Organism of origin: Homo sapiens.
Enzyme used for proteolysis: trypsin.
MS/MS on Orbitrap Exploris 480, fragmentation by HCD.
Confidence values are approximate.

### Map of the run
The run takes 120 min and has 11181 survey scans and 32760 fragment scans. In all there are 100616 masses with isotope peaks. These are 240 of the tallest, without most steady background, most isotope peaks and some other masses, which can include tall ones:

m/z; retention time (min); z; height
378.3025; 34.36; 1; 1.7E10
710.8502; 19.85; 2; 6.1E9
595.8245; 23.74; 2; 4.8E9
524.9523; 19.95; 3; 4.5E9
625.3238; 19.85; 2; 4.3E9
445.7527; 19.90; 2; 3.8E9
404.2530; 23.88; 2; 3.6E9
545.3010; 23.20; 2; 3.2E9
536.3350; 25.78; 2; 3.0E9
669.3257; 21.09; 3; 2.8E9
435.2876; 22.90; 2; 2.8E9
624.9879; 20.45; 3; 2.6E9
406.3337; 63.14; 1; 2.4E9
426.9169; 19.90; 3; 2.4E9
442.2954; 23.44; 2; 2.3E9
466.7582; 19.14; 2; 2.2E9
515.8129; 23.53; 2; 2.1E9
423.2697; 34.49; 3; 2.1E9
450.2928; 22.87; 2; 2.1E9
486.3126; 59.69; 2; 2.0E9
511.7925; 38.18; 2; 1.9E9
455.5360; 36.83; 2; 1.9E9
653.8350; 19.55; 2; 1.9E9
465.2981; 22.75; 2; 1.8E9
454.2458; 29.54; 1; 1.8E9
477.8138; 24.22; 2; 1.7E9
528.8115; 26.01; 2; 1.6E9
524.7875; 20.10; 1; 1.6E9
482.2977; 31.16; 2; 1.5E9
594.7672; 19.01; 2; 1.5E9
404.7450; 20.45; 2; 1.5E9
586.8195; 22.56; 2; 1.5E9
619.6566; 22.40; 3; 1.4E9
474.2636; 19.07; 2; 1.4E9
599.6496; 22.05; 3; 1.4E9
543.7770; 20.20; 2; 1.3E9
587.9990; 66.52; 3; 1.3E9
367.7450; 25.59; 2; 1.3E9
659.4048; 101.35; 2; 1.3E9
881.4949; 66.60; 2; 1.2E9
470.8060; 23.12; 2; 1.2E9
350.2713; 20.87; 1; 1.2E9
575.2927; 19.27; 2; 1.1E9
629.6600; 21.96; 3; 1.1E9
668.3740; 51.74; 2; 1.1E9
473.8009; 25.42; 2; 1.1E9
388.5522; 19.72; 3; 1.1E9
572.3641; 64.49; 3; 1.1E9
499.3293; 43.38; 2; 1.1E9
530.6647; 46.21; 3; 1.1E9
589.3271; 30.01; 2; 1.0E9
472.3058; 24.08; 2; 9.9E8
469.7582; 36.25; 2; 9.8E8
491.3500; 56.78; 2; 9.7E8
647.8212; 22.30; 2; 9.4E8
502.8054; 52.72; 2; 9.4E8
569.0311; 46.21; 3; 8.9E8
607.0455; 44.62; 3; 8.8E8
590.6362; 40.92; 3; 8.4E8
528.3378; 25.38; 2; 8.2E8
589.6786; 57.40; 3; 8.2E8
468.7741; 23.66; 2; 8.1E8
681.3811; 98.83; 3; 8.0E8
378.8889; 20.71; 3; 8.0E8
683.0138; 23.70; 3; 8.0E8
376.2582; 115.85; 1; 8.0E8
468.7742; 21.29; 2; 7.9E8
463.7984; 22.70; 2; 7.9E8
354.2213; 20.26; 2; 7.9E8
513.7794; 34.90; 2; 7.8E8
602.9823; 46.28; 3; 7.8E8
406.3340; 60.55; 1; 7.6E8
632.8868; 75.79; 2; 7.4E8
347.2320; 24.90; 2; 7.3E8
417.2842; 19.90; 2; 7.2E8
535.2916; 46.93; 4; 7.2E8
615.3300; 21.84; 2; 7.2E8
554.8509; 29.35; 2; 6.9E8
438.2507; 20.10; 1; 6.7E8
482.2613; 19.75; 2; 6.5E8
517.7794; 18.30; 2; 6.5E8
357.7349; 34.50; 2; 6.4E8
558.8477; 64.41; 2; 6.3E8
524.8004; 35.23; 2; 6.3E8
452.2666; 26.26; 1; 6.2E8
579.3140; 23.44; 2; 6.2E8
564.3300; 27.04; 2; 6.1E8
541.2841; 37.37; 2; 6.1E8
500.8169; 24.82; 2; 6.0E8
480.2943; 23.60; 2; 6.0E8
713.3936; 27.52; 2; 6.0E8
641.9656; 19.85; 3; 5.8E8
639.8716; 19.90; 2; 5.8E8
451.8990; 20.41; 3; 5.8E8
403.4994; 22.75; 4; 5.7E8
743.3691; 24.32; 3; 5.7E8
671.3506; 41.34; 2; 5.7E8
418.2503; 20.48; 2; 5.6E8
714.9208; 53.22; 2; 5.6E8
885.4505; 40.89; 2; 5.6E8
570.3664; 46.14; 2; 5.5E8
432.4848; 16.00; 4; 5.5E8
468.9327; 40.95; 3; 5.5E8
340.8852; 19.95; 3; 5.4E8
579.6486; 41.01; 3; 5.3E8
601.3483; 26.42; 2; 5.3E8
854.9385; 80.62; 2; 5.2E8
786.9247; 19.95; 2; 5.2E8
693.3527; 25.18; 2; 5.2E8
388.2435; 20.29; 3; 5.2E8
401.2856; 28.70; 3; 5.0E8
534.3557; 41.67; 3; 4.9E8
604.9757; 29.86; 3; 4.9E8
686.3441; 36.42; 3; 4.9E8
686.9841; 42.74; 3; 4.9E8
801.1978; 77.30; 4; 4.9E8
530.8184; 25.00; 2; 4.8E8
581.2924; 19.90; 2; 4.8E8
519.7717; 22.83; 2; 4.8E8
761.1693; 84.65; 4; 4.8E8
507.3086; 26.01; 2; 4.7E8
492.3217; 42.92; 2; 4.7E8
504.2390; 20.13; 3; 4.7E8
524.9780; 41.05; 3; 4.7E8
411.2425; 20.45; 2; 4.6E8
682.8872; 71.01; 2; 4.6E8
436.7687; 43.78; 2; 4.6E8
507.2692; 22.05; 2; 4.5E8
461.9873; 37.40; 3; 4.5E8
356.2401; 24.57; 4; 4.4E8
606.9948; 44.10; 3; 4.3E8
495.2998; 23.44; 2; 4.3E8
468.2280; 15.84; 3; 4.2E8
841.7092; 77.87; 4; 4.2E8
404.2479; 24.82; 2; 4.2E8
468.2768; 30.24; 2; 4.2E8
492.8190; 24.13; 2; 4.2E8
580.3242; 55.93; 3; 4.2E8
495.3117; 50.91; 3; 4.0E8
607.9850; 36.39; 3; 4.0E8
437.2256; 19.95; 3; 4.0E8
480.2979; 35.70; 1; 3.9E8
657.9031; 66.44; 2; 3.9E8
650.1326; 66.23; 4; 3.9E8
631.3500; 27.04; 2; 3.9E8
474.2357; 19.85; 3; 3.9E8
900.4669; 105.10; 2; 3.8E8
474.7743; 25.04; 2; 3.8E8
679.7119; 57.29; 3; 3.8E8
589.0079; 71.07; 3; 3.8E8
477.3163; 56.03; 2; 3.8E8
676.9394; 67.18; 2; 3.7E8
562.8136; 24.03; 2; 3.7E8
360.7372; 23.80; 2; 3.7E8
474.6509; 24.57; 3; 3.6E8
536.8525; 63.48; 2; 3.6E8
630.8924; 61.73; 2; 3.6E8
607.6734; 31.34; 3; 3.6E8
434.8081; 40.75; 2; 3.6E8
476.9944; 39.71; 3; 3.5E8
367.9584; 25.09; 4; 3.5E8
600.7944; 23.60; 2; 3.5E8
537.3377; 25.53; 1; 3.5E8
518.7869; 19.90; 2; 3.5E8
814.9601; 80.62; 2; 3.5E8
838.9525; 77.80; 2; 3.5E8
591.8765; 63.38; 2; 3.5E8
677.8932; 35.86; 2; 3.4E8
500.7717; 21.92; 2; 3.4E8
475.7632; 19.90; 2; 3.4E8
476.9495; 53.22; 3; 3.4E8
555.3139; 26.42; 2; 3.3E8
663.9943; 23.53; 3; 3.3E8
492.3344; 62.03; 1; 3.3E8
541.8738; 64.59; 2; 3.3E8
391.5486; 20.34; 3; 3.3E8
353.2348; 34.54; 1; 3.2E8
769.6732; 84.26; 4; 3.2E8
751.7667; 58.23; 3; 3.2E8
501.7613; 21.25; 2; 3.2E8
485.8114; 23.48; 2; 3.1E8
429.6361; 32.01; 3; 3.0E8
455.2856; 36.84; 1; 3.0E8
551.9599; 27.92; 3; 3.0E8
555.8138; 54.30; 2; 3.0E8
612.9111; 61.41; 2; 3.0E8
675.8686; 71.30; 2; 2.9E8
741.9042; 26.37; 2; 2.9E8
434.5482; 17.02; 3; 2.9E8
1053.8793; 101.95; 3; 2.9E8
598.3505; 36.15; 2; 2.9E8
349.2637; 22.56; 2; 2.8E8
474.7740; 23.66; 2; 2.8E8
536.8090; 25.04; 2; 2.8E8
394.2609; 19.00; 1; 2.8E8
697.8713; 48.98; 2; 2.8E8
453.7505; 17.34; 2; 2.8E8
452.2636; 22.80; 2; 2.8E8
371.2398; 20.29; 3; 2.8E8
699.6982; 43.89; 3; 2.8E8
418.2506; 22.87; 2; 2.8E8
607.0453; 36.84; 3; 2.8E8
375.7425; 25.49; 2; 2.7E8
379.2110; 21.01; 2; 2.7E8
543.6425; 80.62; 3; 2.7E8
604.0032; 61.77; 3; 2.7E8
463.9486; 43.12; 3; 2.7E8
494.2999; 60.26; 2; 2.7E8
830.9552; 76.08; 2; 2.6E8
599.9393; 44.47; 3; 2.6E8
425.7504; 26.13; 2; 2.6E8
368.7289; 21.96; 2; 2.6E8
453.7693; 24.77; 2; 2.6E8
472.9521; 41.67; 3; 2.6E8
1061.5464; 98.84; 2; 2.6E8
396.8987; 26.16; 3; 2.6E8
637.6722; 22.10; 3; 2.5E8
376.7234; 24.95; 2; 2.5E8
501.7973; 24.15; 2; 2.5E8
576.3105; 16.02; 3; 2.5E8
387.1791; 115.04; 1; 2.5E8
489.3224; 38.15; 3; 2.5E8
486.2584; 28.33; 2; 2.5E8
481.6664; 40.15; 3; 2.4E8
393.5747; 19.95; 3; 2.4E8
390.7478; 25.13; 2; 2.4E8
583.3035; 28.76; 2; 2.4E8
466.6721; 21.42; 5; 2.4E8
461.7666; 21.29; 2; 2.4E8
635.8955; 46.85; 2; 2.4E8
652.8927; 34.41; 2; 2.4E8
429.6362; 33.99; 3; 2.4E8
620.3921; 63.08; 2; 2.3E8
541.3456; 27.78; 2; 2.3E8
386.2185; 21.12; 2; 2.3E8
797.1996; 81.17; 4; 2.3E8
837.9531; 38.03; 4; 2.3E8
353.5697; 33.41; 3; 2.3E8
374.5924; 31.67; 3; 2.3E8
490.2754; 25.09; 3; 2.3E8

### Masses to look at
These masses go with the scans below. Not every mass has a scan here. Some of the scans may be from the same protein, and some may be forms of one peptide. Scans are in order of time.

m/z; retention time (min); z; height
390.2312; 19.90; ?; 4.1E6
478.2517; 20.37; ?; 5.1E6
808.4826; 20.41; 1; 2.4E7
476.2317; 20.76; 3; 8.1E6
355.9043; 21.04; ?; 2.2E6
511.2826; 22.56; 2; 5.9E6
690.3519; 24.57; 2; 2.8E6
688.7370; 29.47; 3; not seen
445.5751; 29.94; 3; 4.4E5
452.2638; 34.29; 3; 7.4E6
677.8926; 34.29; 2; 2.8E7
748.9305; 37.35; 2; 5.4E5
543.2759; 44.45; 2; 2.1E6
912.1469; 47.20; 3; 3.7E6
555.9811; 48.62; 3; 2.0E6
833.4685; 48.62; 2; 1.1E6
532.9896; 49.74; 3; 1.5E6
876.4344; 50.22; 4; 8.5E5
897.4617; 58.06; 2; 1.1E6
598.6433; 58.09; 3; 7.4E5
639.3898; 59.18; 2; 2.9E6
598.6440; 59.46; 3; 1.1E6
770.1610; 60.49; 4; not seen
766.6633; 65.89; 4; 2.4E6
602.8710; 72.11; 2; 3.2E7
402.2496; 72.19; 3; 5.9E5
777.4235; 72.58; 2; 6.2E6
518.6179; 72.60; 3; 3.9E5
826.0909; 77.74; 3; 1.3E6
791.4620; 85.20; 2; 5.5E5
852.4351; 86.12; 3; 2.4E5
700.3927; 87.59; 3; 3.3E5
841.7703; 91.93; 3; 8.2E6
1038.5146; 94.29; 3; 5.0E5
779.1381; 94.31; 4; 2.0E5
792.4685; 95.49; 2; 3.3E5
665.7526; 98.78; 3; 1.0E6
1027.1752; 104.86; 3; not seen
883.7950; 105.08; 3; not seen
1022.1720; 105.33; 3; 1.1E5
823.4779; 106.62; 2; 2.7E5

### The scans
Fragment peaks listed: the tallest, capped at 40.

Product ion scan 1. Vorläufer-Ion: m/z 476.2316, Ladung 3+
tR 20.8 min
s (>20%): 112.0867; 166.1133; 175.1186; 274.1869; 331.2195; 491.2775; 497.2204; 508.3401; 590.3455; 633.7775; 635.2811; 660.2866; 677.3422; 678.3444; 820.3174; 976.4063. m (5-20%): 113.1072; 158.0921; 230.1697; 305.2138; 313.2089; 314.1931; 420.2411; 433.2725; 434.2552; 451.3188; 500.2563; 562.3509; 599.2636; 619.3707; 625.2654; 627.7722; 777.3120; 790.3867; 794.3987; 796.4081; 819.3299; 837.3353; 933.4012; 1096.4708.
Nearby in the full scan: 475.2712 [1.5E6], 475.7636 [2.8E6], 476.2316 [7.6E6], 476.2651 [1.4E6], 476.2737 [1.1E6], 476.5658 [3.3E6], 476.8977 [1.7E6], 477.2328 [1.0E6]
First choice: (tmtpro)-Q(deam)GVC(cam)C(cam)ADRR
P(correct): 0.99
Other candidates: none
Annotation:
112.0867,immonium R-NH3
158.0921,y1-NH3
166.1133,y2 2+
175.1186,y1
305.2138,whole tag
313.2089,y2-H2O
314.1931,y2-NH3
331.2195,y2
434.2552,b1
491.2775,b2
497.2204,y8 2+
500.2563,y4-NH3
562.3509,a3
590.3455,b3
660.2866,y5-NH3
819.3299,y6-H2O
820.3174,y6-NH3
976.4063,y8-NH3
1096.4708,b7

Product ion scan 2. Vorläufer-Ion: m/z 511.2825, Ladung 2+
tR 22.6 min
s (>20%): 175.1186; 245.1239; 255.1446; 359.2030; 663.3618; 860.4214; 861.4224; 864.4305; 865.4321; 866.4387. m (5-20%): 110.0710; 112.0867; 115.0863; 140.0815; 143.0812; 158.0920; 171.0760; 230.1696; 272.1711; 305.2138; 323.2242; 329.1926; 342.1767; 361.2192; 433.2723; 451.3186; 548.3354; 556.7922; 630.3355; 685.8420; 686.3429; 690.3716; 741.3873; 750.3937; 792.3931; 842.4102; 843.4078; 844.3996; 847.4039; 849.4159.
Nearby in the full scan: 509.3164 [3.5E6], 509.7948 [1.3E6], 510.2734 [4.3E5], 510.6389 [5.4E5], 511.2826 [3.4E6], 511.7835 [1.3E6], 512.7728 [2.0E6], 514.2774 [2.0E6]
First choice: (tmtpro)-SGVDSPR
P(correct): 0.95
Other candidates: none
Annotation:
112.0867,immonium R-NH3
158.0920,y1-NH3
175.1186,y1
255.1446,y2-NH3
272.1711,y2
305.2138,whole tag
342.1767,y3-NH3
359.2030,y3
548.3354,b3
663.3618,b4
750.3937,b5

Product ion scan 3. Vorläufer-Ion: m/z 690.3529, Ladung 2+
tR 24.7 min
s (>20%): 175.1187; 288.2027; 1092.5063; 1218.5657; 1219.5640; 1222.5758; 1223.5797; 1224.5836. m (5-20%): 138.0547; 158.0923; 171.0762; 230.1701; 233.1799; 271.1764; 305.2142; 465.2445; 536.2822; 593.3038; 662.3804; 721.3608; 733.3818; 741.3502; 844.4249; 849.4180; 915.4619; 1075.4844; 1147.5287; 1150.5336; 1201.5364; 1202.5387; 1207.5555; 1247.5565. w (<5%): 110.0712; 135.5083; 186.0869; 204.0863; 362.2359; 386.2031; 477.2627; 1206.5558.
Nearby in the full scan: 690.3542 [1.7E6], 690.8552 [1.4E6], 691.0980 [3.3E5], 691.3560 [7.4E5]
First choice: (tmtpro)-C(cam)AGQQQDIR
P(correct): 0.99
Other candidates: none
Annotation:
158.0923,y1-NH3
175.1187,y1
186.0869,internal GQ
271.1764,y2-NH3
288.2027,y2
305.2142,whole tag
386.2031,y3-NH3
465.2445,b1
536.2822,b2
593.3038,b3
721.3608,b4
844.4249,y7
849.4180,b5
915.4619,y8
1075.4844,b7-NH3
1092.5063,b7

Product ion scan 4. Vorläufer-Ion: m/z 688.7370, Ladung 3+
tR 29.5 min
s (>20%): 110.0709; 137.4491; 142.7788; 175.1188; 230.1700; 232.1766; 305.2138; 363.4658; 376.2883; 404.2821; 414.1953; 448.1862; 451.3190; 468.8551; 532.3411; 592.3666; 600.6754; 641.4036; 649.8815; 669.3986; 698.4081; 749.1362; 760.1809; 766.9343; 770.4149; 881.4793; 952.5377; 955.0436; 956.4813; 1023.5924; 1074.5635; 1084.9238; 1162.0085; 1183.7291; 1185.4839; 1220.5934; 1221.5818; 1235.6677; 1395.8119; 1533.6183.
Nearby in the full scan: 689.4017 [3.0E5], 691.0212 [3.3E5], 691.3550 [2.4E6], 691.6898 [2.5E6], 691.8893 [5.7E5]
First choice: (tmtpro)-VQHPN(deam)GNK(tmtpro)EK(tmtpro)
P(correct): 0.99
Other candidates: none
Annotation:
110.0709,immonium H
305.2138,whole tag
376.2883,a1
404.2821,b1
451.3190,y1
532.3411,b2
592.3666,y5 2+
641.4036,a3
649.8815,y6 2+
669.3986,b3
698.4081,y7 2+
766.9343,y8 2+
881.4793,b5
1183.7291,y5
1395.8119,y7

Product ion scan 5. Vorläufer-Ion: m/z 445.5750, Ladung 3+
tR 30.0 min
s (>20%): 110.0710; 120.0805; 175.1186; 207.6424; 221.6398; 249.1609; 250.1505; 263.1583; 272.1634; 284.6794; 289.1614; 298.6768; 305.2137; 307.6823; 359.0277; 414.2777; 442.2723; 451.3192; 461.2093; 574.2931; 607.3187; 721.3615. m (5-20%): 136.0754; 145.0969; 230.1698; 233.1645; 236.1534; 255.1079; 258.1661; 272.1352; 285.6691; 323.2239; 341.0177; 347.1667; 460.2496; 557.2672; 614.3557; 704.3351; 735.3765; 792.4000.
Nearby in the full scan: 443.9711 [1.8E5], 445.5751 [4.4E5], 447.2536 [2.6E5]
First choice: (tmtpro)-HTAFIGDRN
P(correct): 0.99
Other candidates: none
Annotation:
110.0710,immonium H
120.0805,immonium F
221.6398,b1 2+
263.1583,b2-H2O 2+
272.1352,y2-NH3
272.1634,b2 2+
289.1614,y2
298.6768,b3-H2O 2+
305.2137,whole tag
307.6823,b3 2+
414.2777,a1
442.2723,b1
461.2093,y4
557.2672,y5-NH3
574.2931,y5
614.3557,b3
704.3351,y6-NH3
721.3615,y6
792.4000,y7

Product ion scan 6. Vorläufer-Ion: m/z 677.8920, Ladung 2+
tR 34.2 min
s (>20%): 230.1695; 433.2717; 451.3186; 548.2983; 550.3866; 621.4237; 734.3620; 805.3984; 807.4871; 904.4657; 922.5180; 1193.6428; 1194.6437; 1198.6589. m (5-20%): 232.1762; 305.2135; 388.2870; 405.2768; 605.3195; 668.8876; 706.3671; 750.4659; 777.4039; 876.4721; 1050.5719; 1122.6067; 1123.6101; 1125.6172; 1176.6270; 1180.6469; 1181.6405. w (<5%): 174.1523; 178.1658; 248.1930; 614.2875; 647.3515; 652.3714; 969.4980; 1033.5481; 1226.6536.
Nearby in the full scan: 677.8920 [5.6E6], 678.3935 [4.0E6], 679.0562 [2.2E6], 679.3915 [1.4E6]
First choice: (tmtpro)-QN(deam)GEAVK(tmtpro)
P(correct): 0.99
Other candidates: none
Annotation:
305.2135,whole tag
405.2768,a1
433.2717,b1
451.3186,y1
548.2983,b2
550.3866,y2
605.3195,b3
621.4237,y3
668.8876,precursor-H2O 2+
706.3671,a4
734.3620,b4
750.4659,y4
777.4039,a5
805.3984,b5
807.4871,y5
876.4721,a6
904.4657,b6
922.5180,y6

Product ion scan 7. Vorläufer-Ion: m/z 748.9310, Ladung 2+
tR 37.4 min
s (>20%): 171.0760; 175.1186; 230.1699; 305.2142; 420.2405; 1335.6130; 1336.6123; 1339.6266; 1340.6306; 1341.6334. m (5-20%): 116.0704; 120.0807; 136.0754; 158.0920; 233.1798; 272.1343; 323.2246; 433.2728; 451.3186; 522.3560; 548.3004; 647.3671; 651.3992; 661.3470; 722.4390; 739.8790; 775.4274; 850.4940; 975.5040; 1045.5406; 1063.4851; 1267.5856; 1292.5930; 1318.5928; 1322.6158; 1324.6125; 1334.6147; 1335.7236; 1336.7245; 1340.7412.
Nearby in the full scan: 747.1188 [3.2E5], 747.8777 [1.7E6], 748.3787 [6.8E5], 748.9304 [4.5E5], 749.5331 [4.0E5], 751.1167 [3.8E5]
First choice: (tmtpro)-DQVQAEAK(tmtpro)
P(correct): 0.99
Other candidates: none
Annotation:
305.2142,whole tag
420.2405,b1
451.3186,y1
522.3560,y2
548.3004,b2
647.3671,b3
651.3992,y3
722.4390,y4
775.4274,b4
850.4940,y5
975.5040,b6

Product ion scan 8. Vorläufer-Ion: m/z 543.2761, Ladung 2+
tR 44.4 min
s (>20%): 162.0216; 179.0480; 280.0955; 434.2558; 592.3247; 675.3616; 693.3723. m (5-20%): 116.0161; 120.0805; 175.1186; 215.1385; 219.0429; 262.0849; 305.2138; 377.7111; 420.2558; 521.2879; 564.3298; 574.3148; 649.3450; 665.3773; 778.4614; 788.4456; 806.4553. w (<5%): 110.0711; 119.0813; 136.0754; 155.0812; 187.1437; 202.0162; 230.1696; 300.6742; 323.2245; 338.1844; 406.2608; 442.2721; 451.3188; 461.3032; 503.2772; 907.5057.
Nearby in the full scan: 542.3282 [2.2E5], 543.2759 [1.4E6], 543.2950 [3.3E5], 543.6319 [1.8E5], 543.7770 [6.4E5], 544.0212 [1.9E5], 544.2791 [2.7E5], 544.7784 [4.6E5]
First choice: (tmtpro)-ESATITC(cam)
P(correct): 0.99
Other candidates: none
Annotation:
179.0480,y1
187.1437,internal TI-CO
215.1385,internal TI
262.0849,y2-H2O
280.0955,y2
305.2138,whole tag
406.2608,a1
434.2558,b1
503.2772,b2-H2O
521.2879,b2
564.3298,a3
574.3148,b3-H2O
592.3247,b3
665.3773,a4
675.3616,b4-H2O
693.3723,b4
778.4614,a5
788.4456,b5-H2O
806.4553,b5
907.5057,b6

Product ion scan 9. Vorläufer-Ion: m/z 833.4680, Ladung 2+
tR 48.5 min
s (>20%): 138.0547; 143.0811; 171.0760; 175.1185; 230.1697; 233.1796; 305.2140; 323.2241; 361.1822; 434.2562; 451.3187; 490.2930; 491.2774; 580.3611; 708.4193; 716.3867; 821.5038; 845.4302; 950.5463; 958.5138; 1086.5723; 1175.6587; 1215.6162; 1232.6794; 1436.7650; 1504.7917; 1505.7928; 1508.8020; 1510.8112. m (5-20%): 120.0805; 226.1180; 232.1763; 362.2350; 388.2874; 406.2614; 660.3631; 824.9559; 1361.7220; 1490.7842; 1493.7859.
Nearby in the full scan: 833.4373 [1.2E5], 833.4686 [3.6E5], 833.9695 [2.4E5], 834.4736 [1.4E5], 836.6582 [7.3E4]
First choice: (tmtpro)-EGPQELQEK(tmtpro)
P(correct): 0.99
Other candidates: none
Annotation:
226.1180,internal PQ
305.2140,whole tag
406.2614,a1
434.2562,b1
451.3187,y1
491.2774,b2
580.3611,y2
708.4193,y3
716.3867,b4
821.5038,y4
824.9559,precursor-NH3 2+
845.4302,b5
950.5463,y5
958.5138,b6
1086.5723,b7
1175.6587,y7
1215.6162,b8
1232.6794,y8

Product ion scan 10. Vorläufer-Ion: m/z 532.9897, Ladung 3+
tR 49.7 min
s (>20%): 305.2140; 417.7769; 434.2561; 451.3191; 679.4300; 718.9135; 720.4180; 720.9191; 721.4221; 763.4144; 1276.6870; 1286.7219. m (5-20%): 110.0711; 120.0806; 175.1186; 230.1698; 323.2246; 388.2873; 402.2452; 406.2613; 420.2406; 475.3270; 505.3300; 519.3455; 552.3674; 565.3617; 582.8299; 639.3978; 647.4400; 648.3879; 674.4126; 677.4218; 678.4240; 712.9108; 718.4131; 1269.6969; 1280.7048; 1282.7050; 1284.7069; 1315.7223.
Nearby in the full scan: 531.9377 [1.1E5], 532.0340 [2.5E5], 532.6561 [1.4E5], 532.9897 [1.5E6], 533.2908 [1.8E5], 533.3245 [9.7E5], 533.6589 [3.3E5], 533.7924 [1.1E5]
First choice: (tmtpro)-TIEDLRNK(tmtpro)
P(correct): 0.99
Other candidates: none
Annotation:
305.2140,whole tag
406.2613,b1
417.7769,y4 2+
451.3191,y1
519.3455,b2
565.3617,y2
648.3879,b3
763.4144,b4

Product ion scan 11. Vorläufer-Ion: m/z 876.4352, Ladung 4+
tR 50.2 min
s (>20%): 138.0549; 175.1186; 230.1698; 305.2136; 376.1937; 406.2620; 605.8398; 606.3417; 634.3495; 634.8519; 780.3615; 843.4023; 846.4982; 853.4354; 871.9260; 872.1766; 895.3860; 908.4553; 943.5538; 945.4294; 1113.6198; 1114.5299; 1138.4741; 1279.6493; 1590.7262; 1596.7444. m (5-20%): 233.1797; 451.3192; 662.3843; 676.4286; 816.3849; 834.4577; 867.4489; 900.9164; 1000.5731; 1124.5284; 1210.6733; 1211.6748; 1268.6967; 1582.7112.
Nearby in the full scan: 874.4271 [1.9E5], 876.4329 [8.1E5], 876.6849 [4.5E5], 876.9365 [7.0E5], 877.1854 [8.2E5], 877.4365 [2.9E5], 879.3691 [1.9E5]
First choice: (tmtpro)-TYC(cam)SEPEK(tmtpro)VDK(tmtpro)DNEDFQESNR
P(correct): 0.99
Other candidates: none
Annotation:
175.1186,y1
305.2136,whole tag
376.1937,y3
406.2620,b1
780.3615,y6
816.3849,b4
843.4023,y11 2+
853.4354,y16 3+
871.9260,precursor-H2O 4+
872.1766,precursor-NH3 4+
895.3860,y7
900.9164,y12 2+
908.4553,b15 3+
945.4294,b5
1138.4741,y9
1279.6493,y16 2+

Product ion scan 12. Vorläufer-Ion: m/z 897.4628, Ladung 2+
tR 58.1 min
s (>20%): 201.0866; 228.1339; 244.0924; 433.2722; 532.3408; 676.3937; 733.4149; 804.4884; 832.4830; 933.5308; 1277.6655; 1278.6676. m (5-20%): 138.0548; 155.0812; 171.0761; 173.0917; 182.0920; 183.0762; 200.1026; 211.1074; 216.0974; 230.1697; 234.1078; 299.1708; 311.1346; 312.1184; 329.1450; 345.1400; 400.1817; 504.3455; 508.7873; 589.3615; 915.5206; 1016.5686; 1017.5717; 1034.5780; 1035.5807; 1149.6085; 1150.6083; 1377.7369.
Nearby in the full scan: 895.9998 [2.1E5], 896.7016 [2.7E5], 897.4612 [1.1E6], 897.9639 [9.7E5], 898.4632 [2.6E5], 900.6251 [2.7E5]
First choice: (tmtpro)-QVGSGVTTDQVQAEA
P(correct): 0.99
Other candidates: none
Annotation:
200.1026,internal QA
201.0866,y2-H2O
216.0974,internal DQ-CO
228.1339,internal QV
244.0924,internal DQ
299.1708,internal VQA
311.1346,internal QAE-H2O
329.1450,internal QAE
345.1400,internal TDQ
400.1817,y4-H2O
433.2722,b1
504.3455,a2
532.3408,b2
589.3615,b3
676.3937,b4
733.4149,b5
804.4884,a6
832.4830,b6
915.5206,b7-H2O
933.5308,b7
1016.5686,b8-H2O
1017.5717,b8-H2O M+1
1034.5780,b8
1035.5807,b8 M+1
1149.6085,b9
1150.6083,b9 M+1
1277.6655,b10
1278.6676,b10 M+1

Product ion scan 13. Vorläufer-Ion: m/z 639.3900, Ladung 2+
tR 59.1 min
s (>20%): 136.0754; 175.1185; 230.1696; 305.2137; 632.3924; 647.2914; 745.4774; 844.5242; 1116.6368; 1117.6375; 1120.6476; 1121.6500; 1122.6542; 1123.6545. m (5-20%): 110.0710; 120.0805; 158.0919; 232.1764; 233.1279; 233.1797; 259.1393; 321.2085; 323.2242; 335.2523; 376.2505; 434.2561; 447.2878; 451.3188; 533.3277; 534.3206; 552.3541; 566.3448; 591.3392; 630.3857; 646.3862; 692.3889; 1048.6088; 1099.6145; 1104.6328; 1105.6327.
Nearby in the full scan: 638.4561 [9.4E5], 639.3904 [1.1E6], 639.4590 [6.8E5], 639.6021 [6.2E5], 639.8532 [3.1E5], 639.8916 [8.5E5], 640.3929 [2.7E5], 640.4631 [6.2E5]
First choice: (tmtpro)-EVVIVSATR
P(correct): 0.99
Other candidates: none
Annotation:
158.0919,y1-NH3
175.1185,y1
259.1393,y2-NH3
305.2137,whole tag
434.2561,b1
533.3277,b2
630.3857,precursor-H2O 2+
632.3924,b3
646.3862,y6
745.4774,b4
844.5242,y8

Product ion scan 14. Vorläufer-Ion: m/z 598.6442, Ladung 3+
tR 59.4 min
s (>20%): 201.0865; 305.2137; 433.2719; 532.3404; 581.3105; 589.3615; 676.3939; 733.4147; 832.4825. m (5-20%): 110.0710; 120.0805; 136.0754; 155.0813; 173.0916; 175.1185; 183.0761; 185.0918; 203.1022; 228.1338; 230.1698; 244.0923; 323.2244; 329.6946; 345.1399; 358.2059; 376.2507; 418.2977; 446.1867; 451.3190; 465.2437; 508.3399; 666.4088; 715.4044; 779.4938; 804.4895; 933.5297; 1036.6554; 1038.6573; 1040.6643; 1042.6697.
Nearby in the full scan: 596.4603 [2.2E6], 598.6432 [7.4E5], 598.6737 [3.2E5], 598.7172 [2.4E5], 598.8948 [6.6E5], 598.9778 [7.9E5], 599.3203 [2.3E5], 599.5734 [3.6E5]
The same neutral mass as scan 12, in a different charge state. The peaks in common include scan 12's b1, b2, b3, b4, b5, b6 and b7.
First choice: (tmtpro)-QVGSGVTTDQVQAEA
P(correct): 0.99
Other candidates: none
Annotation:
185.0918,internal TT-H2O
201.0865,y2-H2O
203.1022,internal TT
228.1338,internal QV
244.0923,internal DQ
305.2137,whole tag
345.1399,internal TDQ
433.2719,b1
446.1867,internal TTDQ
532.3404,b2
589.3615,b3
676.3939,b4
715.4044,b5-H2O
733.4147,b5
804.4895,a6
832.4825,b6
933.5297,b7

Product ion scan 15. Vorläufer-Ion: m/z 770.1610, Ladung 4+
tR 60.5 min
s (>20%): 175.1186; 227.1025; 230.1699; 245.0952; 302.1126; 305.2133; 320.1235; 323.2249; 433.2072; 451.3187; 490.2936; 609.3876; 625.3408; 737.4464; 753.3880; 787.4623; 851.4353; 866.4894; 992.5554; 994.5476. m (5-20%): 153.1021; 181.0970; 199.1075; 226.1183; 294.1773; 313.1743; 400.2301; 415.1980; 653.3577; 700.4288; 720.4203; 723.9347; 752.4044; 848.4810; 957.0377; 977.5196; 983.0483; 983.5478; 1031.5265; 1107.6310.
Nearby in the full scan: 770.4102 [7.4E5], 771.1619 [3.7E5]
First choice: (tmtpro)-GQPLSPEK(tmtpro)YVTSAP(ox)M(ox)PEPQAPGR
P(correct): 0.15
Other candidates: (tmtpro)-GQPLSP(ox)EK(tmtpro)YVTSAPM(ox)PEPQAPGR [0.15]
The site of the modification is ambiguous.
Annotation, assuming the first:
175.1186,y1
226.1183,internal APG
305.2133,whole tag
313.1743,y6 2+
400.2301,y4
490.2936,b2
625.3408,y6
700.4288,b4
787.4623,b5
851.4353,y8

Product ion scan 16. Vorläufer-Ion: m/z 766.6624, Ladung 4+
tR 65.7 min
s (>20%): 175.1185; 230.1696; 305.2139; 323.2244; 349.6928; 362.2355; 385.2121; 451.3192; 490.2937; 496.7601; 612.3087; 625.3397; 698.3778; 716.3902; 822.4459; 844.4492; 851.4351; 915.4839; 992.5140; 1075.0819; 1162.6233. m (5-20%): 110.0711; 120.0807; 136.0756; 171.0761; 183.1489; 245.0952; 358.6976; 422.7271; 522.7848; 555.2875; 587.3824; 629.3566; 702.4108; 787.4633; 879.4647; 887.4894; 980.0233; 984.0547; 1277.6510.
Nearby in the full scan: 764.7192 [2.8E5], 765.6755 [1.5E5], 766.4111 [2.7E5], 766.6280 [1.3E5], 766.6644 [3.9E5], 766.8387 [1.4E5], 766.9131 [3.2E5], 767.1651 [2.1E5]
First choice: (tmtpro)-GQPLSPEK(tmtpro)YVTSAPM(ox)PEPQAPGR at M+2
P(correct): 0.70
Other candidates: (tmtpro)-GQPLSPEK(tmtpro)YVTSAP(ox)MPEPQAPGR at M+2 [0.15]
The site of the modification is ambiguous.
Annotation, assuming the first:
136.0756,immonium Y
175.1185,y1
305.2139,whole tag
362.2355,b1
490.2937,b2
625.3397,y6
787.4633,b5
851.4351,y8
984.0547,b13 2+

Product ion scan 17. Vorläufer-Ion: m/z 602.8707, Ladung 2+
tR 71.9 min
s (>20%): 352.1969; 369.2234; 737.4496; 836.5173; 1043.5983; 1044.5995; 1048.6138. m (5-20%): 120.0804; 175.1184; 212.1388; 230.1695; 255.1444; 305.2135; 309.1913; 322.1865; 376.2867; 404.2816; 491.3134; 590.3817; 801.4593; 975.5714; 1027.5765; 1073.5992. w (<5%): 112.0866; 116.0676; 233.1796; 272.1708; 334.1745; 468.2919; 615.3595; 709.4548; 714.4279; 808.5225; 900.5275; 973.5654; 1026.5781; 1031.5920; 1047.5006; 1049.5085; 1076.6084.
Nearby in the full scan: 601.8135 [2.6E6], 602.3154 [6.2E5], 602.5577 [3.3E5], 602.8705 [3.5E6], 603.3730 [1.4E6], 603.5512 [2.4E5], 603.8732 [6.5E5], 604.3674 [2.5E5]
First choice: (tmtpro)-VSVFVPPR
P(correct): 0.99
Other candidates: none
Annotation:
112.0866,immonium R-NH3
120.0804,immonium F
175.1184,y1
255.1444,y2-NH3
272.1708,y2
305.2135,whole tag
334.1745,internal SVF
352.1969,y3-NH3
369.2234,y3
376.2867,a1
404.2816,b1
468.2919,y4
491.3134,b2
590.3817,b3
615.3595,y5
709.4548,a4
714.4279,y6
737.4496,b4
801.4593,y7
808.5225,a5
836.5173,b5

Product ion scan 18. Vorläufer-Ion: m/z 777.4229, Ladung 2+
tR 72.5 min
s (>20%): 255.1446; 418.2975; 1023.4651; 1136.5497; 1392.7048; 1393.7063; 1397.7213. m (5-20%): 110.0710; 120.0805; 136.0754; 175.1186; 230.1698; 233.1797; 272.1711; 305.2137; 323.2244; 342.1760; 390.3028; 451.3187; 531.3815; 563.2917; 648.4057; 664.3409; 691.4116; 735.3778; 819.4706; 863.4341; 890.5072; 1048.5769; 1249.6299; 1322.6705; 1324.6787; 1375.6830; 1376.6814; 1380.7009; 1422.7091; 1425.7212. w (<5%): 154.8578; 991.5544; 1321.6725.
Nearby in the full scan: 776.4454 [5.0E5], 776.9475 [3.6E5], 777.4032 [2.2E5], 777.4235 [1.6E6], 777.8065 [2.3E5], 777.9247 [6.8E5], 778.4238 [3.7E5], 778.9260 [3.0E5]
First choice: (tmtpro)-LIC(cam)QATGFSPR
P(correct): 0.99
Other candidates: none
Annotation:
120.0805,immonium F
175.1186,y1
255.1446,y2-NH3
272.1711,y2
305.2137,whole tag
342.1760,y3-NH3
390.3028,a1
418.2975,b1
531.3815,b2
563.2917,y5
664.3409,y6
691.4116,b3
735.3778,y7
819.4706,b4
863.4341,y8
890.5072,b5
991.5544,b6
1023.4651,y9
1048.5769,b7
1136.5497,y10

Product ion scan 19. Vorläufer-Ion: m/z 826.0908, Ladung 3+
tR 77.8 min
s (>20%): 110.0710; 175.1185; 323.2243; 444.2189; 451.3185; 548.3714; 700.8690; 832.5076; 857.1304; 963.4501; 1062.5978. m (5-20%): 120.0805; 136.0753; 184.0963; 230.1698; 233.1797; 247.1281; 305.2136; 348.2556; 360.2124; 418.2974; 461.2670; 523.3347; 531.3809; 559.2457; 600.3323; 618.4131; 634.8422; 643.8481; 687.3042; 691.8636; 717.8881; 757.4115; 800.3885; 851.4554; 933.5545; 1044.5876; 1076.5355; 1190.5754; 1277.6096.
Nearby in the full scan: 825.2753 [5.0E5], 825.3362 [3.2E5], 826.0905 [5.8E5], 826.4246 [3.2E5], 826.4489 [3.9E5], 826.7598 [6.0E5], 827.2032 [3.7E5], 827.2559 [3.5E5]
First choice: (tmtpro)-LISVDTEHSNIYLQN(deam)GPDR
P(correct): 0.99
Other candidates: none
Annotation:
110.0710,immonium H
136.0753,immonium Y
175.1185,y1
305.2136,whole tag
418.2974,b1
444.2189,y4
531.3809,b2
559.2457,y5
600.3323,b8 2+
618.4131,b3
634.8422,b9-H2O 2+
643.8481,b9 2+
687.3042,y6
691.8636,b10-H2O 2+
700.8690,b10 2+
757.4115,b11 2+
800.3885,y7
832.5076,b5
933.5545,b6
963.4501,y8
1044.5876,b7-H2O
1062.5978,b7
1076.5355,y9
1190.5754,y10
1277.6096,y11

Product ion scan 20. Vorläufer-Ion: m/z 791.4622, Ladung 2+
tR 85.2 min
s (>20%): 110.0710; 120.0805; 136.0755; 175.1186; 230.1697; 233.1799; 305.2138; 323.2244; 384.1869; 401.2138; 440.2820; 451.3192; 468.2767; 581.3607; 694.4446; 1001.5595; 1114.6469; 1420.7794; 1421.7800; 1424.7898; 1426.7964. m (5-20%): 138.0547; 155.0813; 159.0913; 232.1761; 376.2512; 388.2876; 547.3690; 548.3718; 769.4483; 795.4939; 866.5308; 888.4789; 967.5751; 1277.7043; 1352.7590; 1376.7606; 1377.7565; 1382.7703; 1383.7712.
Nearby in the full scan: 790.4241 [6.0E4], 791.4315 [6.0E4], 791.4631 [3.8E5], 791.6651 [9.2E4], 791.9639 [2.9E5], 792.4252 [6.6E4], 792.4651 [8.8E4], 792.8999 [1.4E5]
First choice: (tmtpro)-YLITATLTPER
P(correct): 0.99
Other candidates: none
Annotation:
136.0755,immonium Y
175.1186,y1
305.2138,whole tag
384.1869,y3-NH3
401.2138,y3
440.2820,a1
468.2767,b1
581.3607,b2
694.4446,b3
795.4939,b4
866.5308,b5
888.4789,y8
967.5751,b6
1001.5595,y9
1114.6469,y10

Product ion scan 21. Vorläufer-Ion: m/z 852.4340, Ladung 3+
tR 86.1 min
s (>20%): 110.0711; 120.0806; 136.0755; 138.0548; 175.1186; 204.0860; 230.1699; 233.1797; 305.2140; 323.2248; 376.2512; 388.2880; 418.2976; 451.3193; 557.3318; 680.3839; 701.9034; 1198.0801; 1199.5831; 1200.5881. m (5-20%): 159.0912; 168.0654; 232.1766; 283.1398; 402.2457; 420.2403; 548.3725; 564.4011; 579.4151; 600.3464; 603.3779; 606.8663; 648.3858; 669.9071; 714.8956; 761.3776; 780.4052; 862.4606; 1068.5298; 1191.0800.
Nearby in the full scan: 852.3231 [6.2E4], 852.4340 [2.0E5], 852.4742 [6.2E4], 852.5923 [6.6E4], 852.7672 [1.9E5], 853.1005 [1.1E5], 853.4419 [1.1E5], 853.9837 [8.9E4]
First choice: no peptide assigned

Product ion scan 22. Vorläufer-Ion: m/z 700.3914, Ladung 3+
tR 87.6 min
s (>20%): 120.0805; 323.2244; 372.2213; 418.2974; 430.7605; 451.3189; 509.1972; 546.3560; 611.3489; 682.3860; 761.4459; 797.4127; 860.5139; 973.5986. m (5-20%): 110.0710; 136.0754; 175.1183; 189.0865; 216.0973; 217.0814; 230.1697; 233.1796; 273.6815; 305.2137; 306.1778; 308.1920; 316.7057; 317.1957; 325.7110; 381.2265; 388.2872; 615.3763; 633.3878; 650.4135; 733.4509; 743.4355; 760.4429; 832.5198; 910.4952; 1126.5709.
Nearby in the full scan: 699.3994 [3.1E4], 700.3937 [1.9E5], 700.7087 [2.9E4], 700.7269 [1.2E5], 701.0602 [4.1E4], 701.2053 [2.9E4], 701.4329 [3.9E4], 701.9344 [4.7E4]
First choice: (tmtpro)-LQSQVISELDAC(cam)K(tmtpro)
P(correct): 0.99
Other candidates: none
Annotation:
189.0865,internal SE-CO
216.0973,internal QS
217.0814,internal SE
305.2137,whole tag
306.1778,y2 2+
418.2974,b1
451.3189,y1
546.3560,b2
611.3489,y2
615.3763,b3-H2O
633.3878,b3
682.3860,y3
733.4509,a4
743.4355,b4-H2O
761.4459,b4
797.4127,y4
832.5198,a5
860.5139,b5
910.4952,y5
973.5986,b6
1126.5709,y7

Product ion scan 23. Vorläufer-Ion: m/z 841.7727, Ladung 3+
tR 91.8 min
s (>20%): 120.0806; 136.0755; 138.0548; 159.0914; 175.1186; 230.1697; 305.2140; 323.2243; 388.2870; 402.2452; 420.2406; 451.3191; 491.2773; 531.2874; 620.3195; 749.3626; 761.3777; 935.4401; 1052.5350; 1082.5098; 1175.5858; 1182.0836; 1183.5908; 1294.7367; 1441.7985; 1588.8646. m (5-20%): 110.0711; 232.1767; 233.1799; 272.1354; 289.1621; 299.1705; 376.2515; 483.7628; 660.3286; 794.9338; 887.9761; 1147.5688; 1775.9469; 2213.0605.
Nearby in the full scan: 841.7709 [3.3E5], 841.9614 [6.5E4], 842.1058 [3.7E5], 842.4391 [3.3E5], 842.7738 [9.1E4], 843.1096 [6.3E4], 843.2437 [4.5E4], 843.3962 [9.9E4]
First choice: (tmtpro)-DAEEWFFTK(tmtpro)TEELNR
P(correct): 0.99
Other candidates: none
Annotation:
120.0806,immonium F
159.0914,immonium W
175.1186,y1
272.1354,y2-NH3
289.1621,y2
305.2140,whole tag
402.2452,y3
420.2406,b1
491.2773,b2
531.2874,y4
620.3195,b3
660.3286,y5
749.3626,b4
761.3777,y6
794.9338,y10 2+
887.9761,y11 2+
935.4401,b5
1052.5350,y14 2+
1082.5098,b6
1294.7367,y8
1441.7985,y9
1588.8646,y10

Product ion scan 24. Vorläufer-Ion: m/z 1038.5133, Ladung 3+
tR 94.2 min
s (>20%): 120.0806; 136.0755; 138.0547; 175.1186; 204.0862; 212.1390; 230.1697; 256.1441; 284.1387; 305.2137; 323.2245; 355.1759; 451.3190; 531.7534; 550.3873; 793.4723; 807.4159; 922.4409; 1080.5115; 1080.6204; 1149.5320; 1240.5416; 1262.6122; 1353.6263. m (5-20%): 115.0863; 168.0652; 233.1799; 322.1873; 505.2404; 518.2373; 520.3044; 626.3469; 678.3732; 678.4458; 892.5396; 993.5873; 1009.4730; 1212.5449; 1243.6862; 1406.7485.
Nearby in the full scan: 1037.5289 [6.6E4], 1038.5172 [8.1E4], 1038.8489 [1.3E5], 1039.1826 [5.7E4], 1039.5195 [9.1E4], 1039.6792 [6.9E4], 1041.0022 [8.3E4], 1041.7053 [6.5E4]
First choice: (tmtpro)-SGAGTEDSAC(cam)IPWAYYSTVDQVK(tmtpro)
P(correct): 0.99
Other candidates: none
Annotation:
136.0755,immonium Y
256.1441,internal PW-CO
284.1387,internal PW
305.2137,whole tag
355.1759,internal PWA
451.3190,y1
518.2373,internal PWAY
520.3044,b3
550.3873,y2
678.3732,b5
678.4458,y3
793.4723,y4
807.4159,b6
892.5396,y5
922.4409,b7
993.5873,y6
1009.4730,b8
1080.5115,b9
1080.6204,y7
1212.5449,a10
1240.5416,b10
1243.6862,y8
1353.6263,b11
1406.7485,y9

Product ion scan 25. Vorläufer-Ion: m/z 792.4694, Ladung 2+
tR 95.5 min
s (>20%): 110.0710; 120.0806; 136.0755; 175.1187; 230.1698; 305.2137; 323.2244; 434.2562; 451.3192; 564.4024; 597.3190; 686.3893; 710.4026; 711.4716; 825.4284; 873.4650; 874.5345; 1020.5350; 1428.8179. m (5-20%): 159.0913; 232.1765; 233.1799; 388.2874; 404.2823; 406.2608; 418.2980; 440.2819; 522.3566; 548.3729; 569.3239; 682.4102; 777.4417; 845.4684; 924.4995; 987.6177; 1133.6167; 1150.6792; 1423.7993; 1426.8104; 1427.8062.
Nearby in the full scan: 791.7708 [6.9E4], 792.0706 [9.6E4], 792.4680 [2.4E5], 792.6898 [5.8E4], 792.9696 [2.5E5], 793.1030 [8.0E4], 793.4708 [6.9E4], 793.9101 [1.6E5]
First choice: (tmtpro)-EYLYFLK(tmtpro)
P(correct): 0.99
Other candidates: none
Annotation:
120.0806,immonium F
136.0755,immonium Y
305.2137,whole tag
406.2608,a1
434.2562,b1
451.3192,y1
564.4024,y2
569.3239,a2
597.3190,b2
682.4102,a3
710.4026,b3
711.4716,y3
845.4684,a4
873.4650,b4
874.5345,y4
987.6177,y5
1020.5350,b5
1133.6167,b6
1150.6792,y6

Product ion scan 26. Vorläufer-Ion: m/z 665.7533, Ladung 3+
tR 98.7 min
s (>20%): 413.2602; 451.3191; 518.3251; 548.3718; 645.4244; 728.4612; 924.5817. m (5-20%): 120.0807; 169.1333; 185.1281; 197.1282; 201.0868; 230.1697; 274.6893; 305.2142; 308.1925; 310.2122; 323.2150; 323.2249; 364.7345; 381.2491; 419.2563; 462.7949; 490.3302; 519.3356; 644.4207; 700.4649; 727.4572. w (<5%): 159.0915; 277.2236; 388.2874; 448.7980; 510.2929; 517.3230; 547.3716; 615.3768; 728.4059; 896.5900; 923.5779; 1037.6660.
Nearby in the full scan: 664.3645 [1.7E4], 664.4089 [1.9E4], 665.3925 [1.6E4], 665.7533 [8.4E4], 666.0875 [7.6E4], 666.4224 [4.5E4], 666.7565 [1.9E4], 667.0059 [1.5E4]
First choice: (tmtpro)-NVPLPVIAELPPK(tmtpro)
P(correct): 0.99
Other candidates: none
Annotation:
169.1333,internal VP-CO
185.1281,internal IA
197.1282,internal VP
201.0868,internal AE
274.6893,y2 2+
305.2142,whole tag
310.2122,internal VPL
323.2150,y3 2+
381.2491,internal PVIA
419.2563,b1
451.3191,y1
490.3302,a2
510.2929,internal PVIAE
518.3251,b2
548.3718,y2
615.3768,b3
645.4244,y3
700.4649,a4
728.4612,b4
896.5900,a6
924.5817,b6
1037.6660,b7

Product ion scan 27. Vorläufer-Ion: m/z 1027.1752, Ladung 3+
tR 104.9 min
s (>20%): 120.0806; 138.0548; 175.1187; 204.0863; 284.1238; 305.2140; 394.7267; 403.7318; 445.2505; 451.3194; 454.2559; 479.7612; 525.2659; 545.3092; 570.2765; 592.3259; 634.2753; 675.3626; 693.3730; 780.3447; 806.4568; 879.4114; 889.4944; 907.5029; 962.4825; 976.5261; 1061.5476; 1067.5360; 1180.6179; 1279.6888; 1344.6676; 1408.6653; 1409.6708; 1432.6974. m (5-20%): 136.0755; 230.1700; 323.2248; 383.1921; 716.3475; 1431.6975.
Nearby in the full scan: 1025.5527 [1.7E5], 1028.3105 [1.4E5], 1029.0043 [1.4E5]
First choice: (tmtpro)-ESATITC(cam)LVTGFSPADVFVQW(ox)M(ox)QR
P(correct): 0.40
Other candidates: none
Annotation:
120.0806,immonium F
175.1187,y1
284.1238,internal PAD
305.2140,whole tag
383.1921,internal PADV
592.3259,b3
634.2753,y4-H2O
675.3626,b4-H2O
693.3730,b4
716.3475,y5-CH4SO
780.3447,y5
806.4568,b5
879.4114,y6
889.4944,b6-H2O
907.5029,b6
962.4825,y7-CH4SO
1061.5476,y8-CH4SO
1067.5360,b7
1180.6179,b8
1279.6888,b9
1344.6676,y11-CH4SO
1408.6653,y11
1409.6708,y11 M+1
1431.6975,y12-CH4SO
1432.6974,y12-CH4SO M+1

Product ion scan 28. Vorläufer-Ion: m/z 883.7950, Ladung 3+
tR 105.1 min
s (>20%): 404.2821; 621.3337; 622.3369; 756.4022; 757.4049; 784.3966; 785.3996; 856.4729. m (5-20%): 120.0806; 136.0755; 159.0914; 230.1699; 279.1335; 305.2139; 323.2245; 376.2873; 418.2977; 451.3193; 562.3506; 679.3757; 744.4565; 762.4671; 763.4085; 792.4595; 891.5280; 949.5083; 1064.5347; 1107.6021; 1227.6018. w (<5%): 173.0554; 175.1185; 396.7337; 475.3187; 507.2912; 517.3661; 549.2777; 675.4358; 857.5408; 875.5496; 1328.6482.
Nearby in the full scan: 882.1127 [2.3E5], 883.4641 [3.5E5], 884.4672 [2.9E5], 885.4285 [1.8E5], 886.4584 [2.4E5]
First choice: (tmtpro)-LTC(cam)LVTDLTTYDSVTISWTR
P(correct): 0.99
Other candidates: none
Annotation:
136.0755,immonium Y
159.0914,immonium W
175.1185,y1
305.2139,whole tag
418.2977,b1
549.2777,y4
679.3757,b3
763.4085,y6
792.4595,b4
891.5280,b5
949.5083,y8
1064.5347,y9
1107.6021,b7
1227.6018,y10
1328.6482,y11

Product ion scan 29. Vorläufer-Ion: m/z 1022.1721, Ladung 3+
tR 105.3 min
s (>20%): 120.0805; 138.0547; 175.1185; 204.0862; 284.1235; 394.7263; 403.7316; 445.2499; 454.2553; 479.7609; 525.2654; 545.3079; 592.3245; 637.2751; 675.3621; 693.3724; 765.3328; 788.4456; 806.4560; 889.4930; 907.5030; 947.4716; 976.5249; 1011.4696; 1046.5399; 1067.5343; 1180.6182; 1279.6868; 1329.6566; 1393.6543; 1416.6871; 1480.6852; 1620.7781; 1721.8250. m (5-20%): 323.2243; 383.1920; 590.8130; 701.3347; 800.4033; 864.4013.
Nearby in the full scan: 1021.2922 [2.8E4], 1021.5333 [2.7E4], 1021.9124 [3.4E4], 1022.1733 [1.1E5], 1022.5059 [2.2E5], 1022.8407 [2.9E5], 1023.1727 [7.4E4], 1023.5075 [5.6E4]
Relative to scan 8, the neutral mass is about 1978.96 Da heavier. Recurring here: that scan's b3, b4, b5 and b6.
First choice: (tmtpro)-ESATITC(cam)LVTGFSPADVFVQWM(ox)Q(deam)R
P(correct): 0.80
Other candidates: (tmtpro)-ESATITC(cam)LVTGFSPADVFVQW(ox)MQ(deam)R [0.15]
The site of the modification is ambiguous.
Annotation, assuming the first:
120.0805,immonium F
175.1185,y1
284.1235,internal PAD
383.1920,internal PADV
592.3245,b3
637.2751,y4
675.3621,b4-H2O
693.3724,b4
701.3347,y5-CH4SO
765.3328,y5
788.4456,b5-H2O
800.4033,y6-CH4SO
806.4560,b5
864.4013,y6
889.4930,b6-H2O
907.5030,b6
947.4716,y7-CH4SO
1011.4696,y7
1046.5399,y8-CH4SO
1067.5343,b7
1180.6182,b8
1279.6868,b9
1329.6566,y11-CH4SO
1393.6543,y11
1416.6871,y12-CH4SO
1480.6852,y12
1620.7781,y14-CH4SO
1721.8250,y15-CH4SO

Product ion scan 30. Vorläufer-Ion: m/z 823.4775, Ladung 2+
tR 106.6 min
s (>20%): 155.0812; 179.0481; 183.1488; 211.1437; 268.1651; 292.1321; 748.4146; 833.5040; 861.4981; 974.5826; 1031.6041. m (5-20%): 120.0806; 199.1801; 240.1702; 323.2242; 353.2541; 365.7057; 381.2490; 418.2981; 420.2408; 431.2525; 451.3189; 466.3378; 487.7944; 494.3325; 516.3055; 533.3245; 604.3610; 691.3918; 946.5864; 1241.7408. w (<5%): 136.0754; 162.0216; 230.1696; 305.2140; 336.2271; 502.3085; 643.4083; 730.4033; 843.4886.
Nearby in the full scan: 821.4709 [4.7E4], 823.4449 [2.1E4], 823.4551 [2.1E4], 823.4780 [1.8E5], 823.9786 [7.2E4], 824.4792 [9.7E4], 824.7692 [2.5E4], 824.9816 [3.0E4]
First choice: (tmtpro)-DIASGLIGPLIIC(cam)
P(correct): 0.98
Other candidates: none
Annotation:
155.0812,internal GP
179.0481,y1
183.1488,internal PL-CO
211.1437,internal PL
268.1651,internal IGP
292.1321,y2
305.2140,whole tag
381.2490,internal LIGP
420.2408,b1
533.3245,b2
604.3610,b3
691.3918,b4
730.4033,b5-H2O
748.4146,b5
833.5040,a6
843.4886,b6-H2O
861.4981,b6
946.5864,a7
974.5826,b7
1031.6041,b8
1241.7408,b10

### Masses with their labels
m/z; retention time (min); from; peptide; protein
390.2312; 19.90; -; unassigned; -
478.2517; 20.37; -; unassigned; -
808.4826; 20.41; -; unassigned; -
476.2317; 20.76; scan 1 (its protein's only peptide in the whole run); (tmtpro)-Q(deam)GVC(cam)C(cam)ADRR; GRN (rests on one peptide)
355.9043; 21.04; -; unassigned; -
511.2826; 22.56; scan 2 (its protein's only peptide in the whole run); (tmtpro)-SGVDSPR; WIPF1 (rests on one peptide)
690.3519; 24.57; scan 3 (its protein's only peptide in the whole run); (tmtpro)-C(cam)AGQQQDIR; CFP (rests on one peptide)
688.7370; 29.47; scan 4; (tmtpro)-VQHPN(deam)GNK(tmtpro)EK(tmtpro); IGHM
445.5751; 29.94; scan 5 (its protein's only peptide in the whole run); (tmtpro)-HTAFIGDRN; PPCS (rests on one peptide)
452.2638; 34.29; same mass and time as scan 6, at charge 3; (tmtpro)-QN(deam)GEAVK(tmtpro); IGHM
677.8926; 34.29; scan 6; (tmtpro)-QN(deam)GEAVK(tmtpro); IGHM
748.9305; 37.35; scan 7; (tmtpro)-DQVQAEAK(tmtpro); IGHM (or a close relative)
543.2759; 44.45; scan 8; (tmtpro)-ESATITC(cam); IGHM (or a close relative)
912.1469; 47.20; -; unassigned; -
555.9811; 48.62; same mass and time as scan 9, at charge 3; (tmtpro)-EGPQELQEK(tmtpro); EMILIN2
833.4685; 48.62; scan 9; (tmtpro)-EGPQELQEK(tmtpro); EMILIN2
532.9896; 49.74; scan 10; (tmtpro)-TIEDLRNK(tmtpro); KRT14 (or a close relative), a contaminant
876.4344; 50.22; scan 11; (tmtpro)-TYC(cam)SEPEK(tmtpro)VDK(tmtpro)DNEDFQESNR; CP
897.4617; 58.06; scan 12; (tmtpro)-QVGSGVTTDQVQAEA; IGHM (or a close relative)
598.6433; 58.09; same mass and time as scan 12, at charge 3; (tmtpro)-QVGSGVTTDQVQAEA; IGHM (or a close relative)
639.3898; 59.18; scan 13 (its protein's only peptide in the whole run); (tmtpro)-EVVIVSATR; ACAT1 (rests on one peptide)
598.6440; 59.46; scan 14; (tmtpro)-QVGSGVTTDQVQAEA; IGHM (or a close relative)
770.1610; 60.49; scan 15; (tmtpro)-GQPLSPEK(tmtpro)YVTSAP(ox)M(ox)PEPQAPGR (only a guess); IGHM, if the peptide is right
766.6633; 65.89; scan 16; (tmtpro)-GQPLSPEK(tmtpro)YVTSAPM(ox)PEPQAPGR at M+2 (site uncertain); IGHM
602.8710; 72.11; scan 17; (tmtpro)-VSVFVPPR; IGHM (or a close relative)
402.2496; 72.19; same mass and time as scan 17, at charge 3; (tmtpro)-VSVFVPPR; IGHM (or a close relative)
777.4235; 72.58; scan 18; (tmtpro)-LIC(cam)QATGFSPR; IGHM (or a close relative)
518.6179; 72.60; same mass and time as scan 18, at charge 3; (tmtpro)-LIC(cam)QATGFSPR; IGHM (or a close relative)
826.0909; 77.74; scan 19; (tmtpro)-LISVDTEHSNIYLQN(deam)GPDR; CP
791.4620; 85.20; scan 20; (tmtpro)-YLITATLTPER; EMILIN2
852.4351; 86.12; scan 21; unassigned; -
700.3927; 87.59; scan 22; (tmtpro)-LQSQVISELDAC(cam)K(tmtpro); EMILIN2
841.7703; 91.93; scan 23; (tmtpro)-DAEEWFFTK(tmtpro)TEELNR; KRT14 (or a close relative), a contaminant
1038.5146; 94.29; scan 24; (tmtpro)-SGAGTEDSAC(cam)IPWAYYSTVDQVK(tmtpro); CP
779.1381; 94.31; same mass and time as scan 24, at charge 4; (tmtpro)-SGAGTEDSAC(cam)IPWAYYSTVDQVK(tmtpro); CP
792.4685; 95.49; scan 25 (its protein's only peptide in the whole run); (tmtpro)-EYLYFLK(tmtpro); KRT78 (or a close relative), a contaminant (rests on one peptide)
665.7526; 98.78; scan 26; (tmtpro)-NVPLPVIAELPPK(tmtpro); IGHM (or a close relative)
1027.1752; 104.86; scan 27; (tmtpro)-ESATITC(cam)LVTGFSPADVFVQW(ox)M(ox)QR (only a guess); IGHM (or a close relative), if the peptide is right
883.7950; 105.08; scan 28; (tmtpro)-LTC(cam)LVTDLTTYDSVTISWTR; IGHM (or a close relative)
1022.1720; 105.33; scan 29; (tmtpro)-ESATITC(cam)LVTGFSPADVFVQWM(ox)Q(deam)R (site uncertain); IGHM (or a close relative)
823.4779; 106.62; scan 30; (tmtpro)-DIASGLIGPLIIC(cam); CP (or a close relative)

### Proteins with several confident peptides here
- Scans 4, 6, 7, 8, 12, 14, 16, 17, 18, 26, 28 and 29: 11 peptides of Immunoglobulin heavy constant mu (IGHM, P01871). These scans cover residues 90-120, 132-142, 154-169, 242-268 and 345-391 of its 474 residues. 8 of the peptides could also come from a close relative. Scans 15 and 27 may belong here too.
- Scans 9, 20 and 22: 3 peptides of EMILIN-2 (EMILIN2, Q9BXX0). These scans cover residues 174-182, 677-689 and 952-962 of its 1053 residues.
- Scans 10 and 23: 2 peptides of Keratin, type I cytoskeletal 14 (KRT14, P02533), a common contaminant. These scans cover residues 168-175 and 301-315 of its 472 residues. 1 of the peptides could also come from a close relative.
- Scans 11, 19, 24 and 30: 4 peptides of Ceruloplasmin (CP, P00450). These scans cover residues 44-62, 188-200, 238-258 and 865-887 of its 1065 residues. 1 of the peptides could also come from a close relative.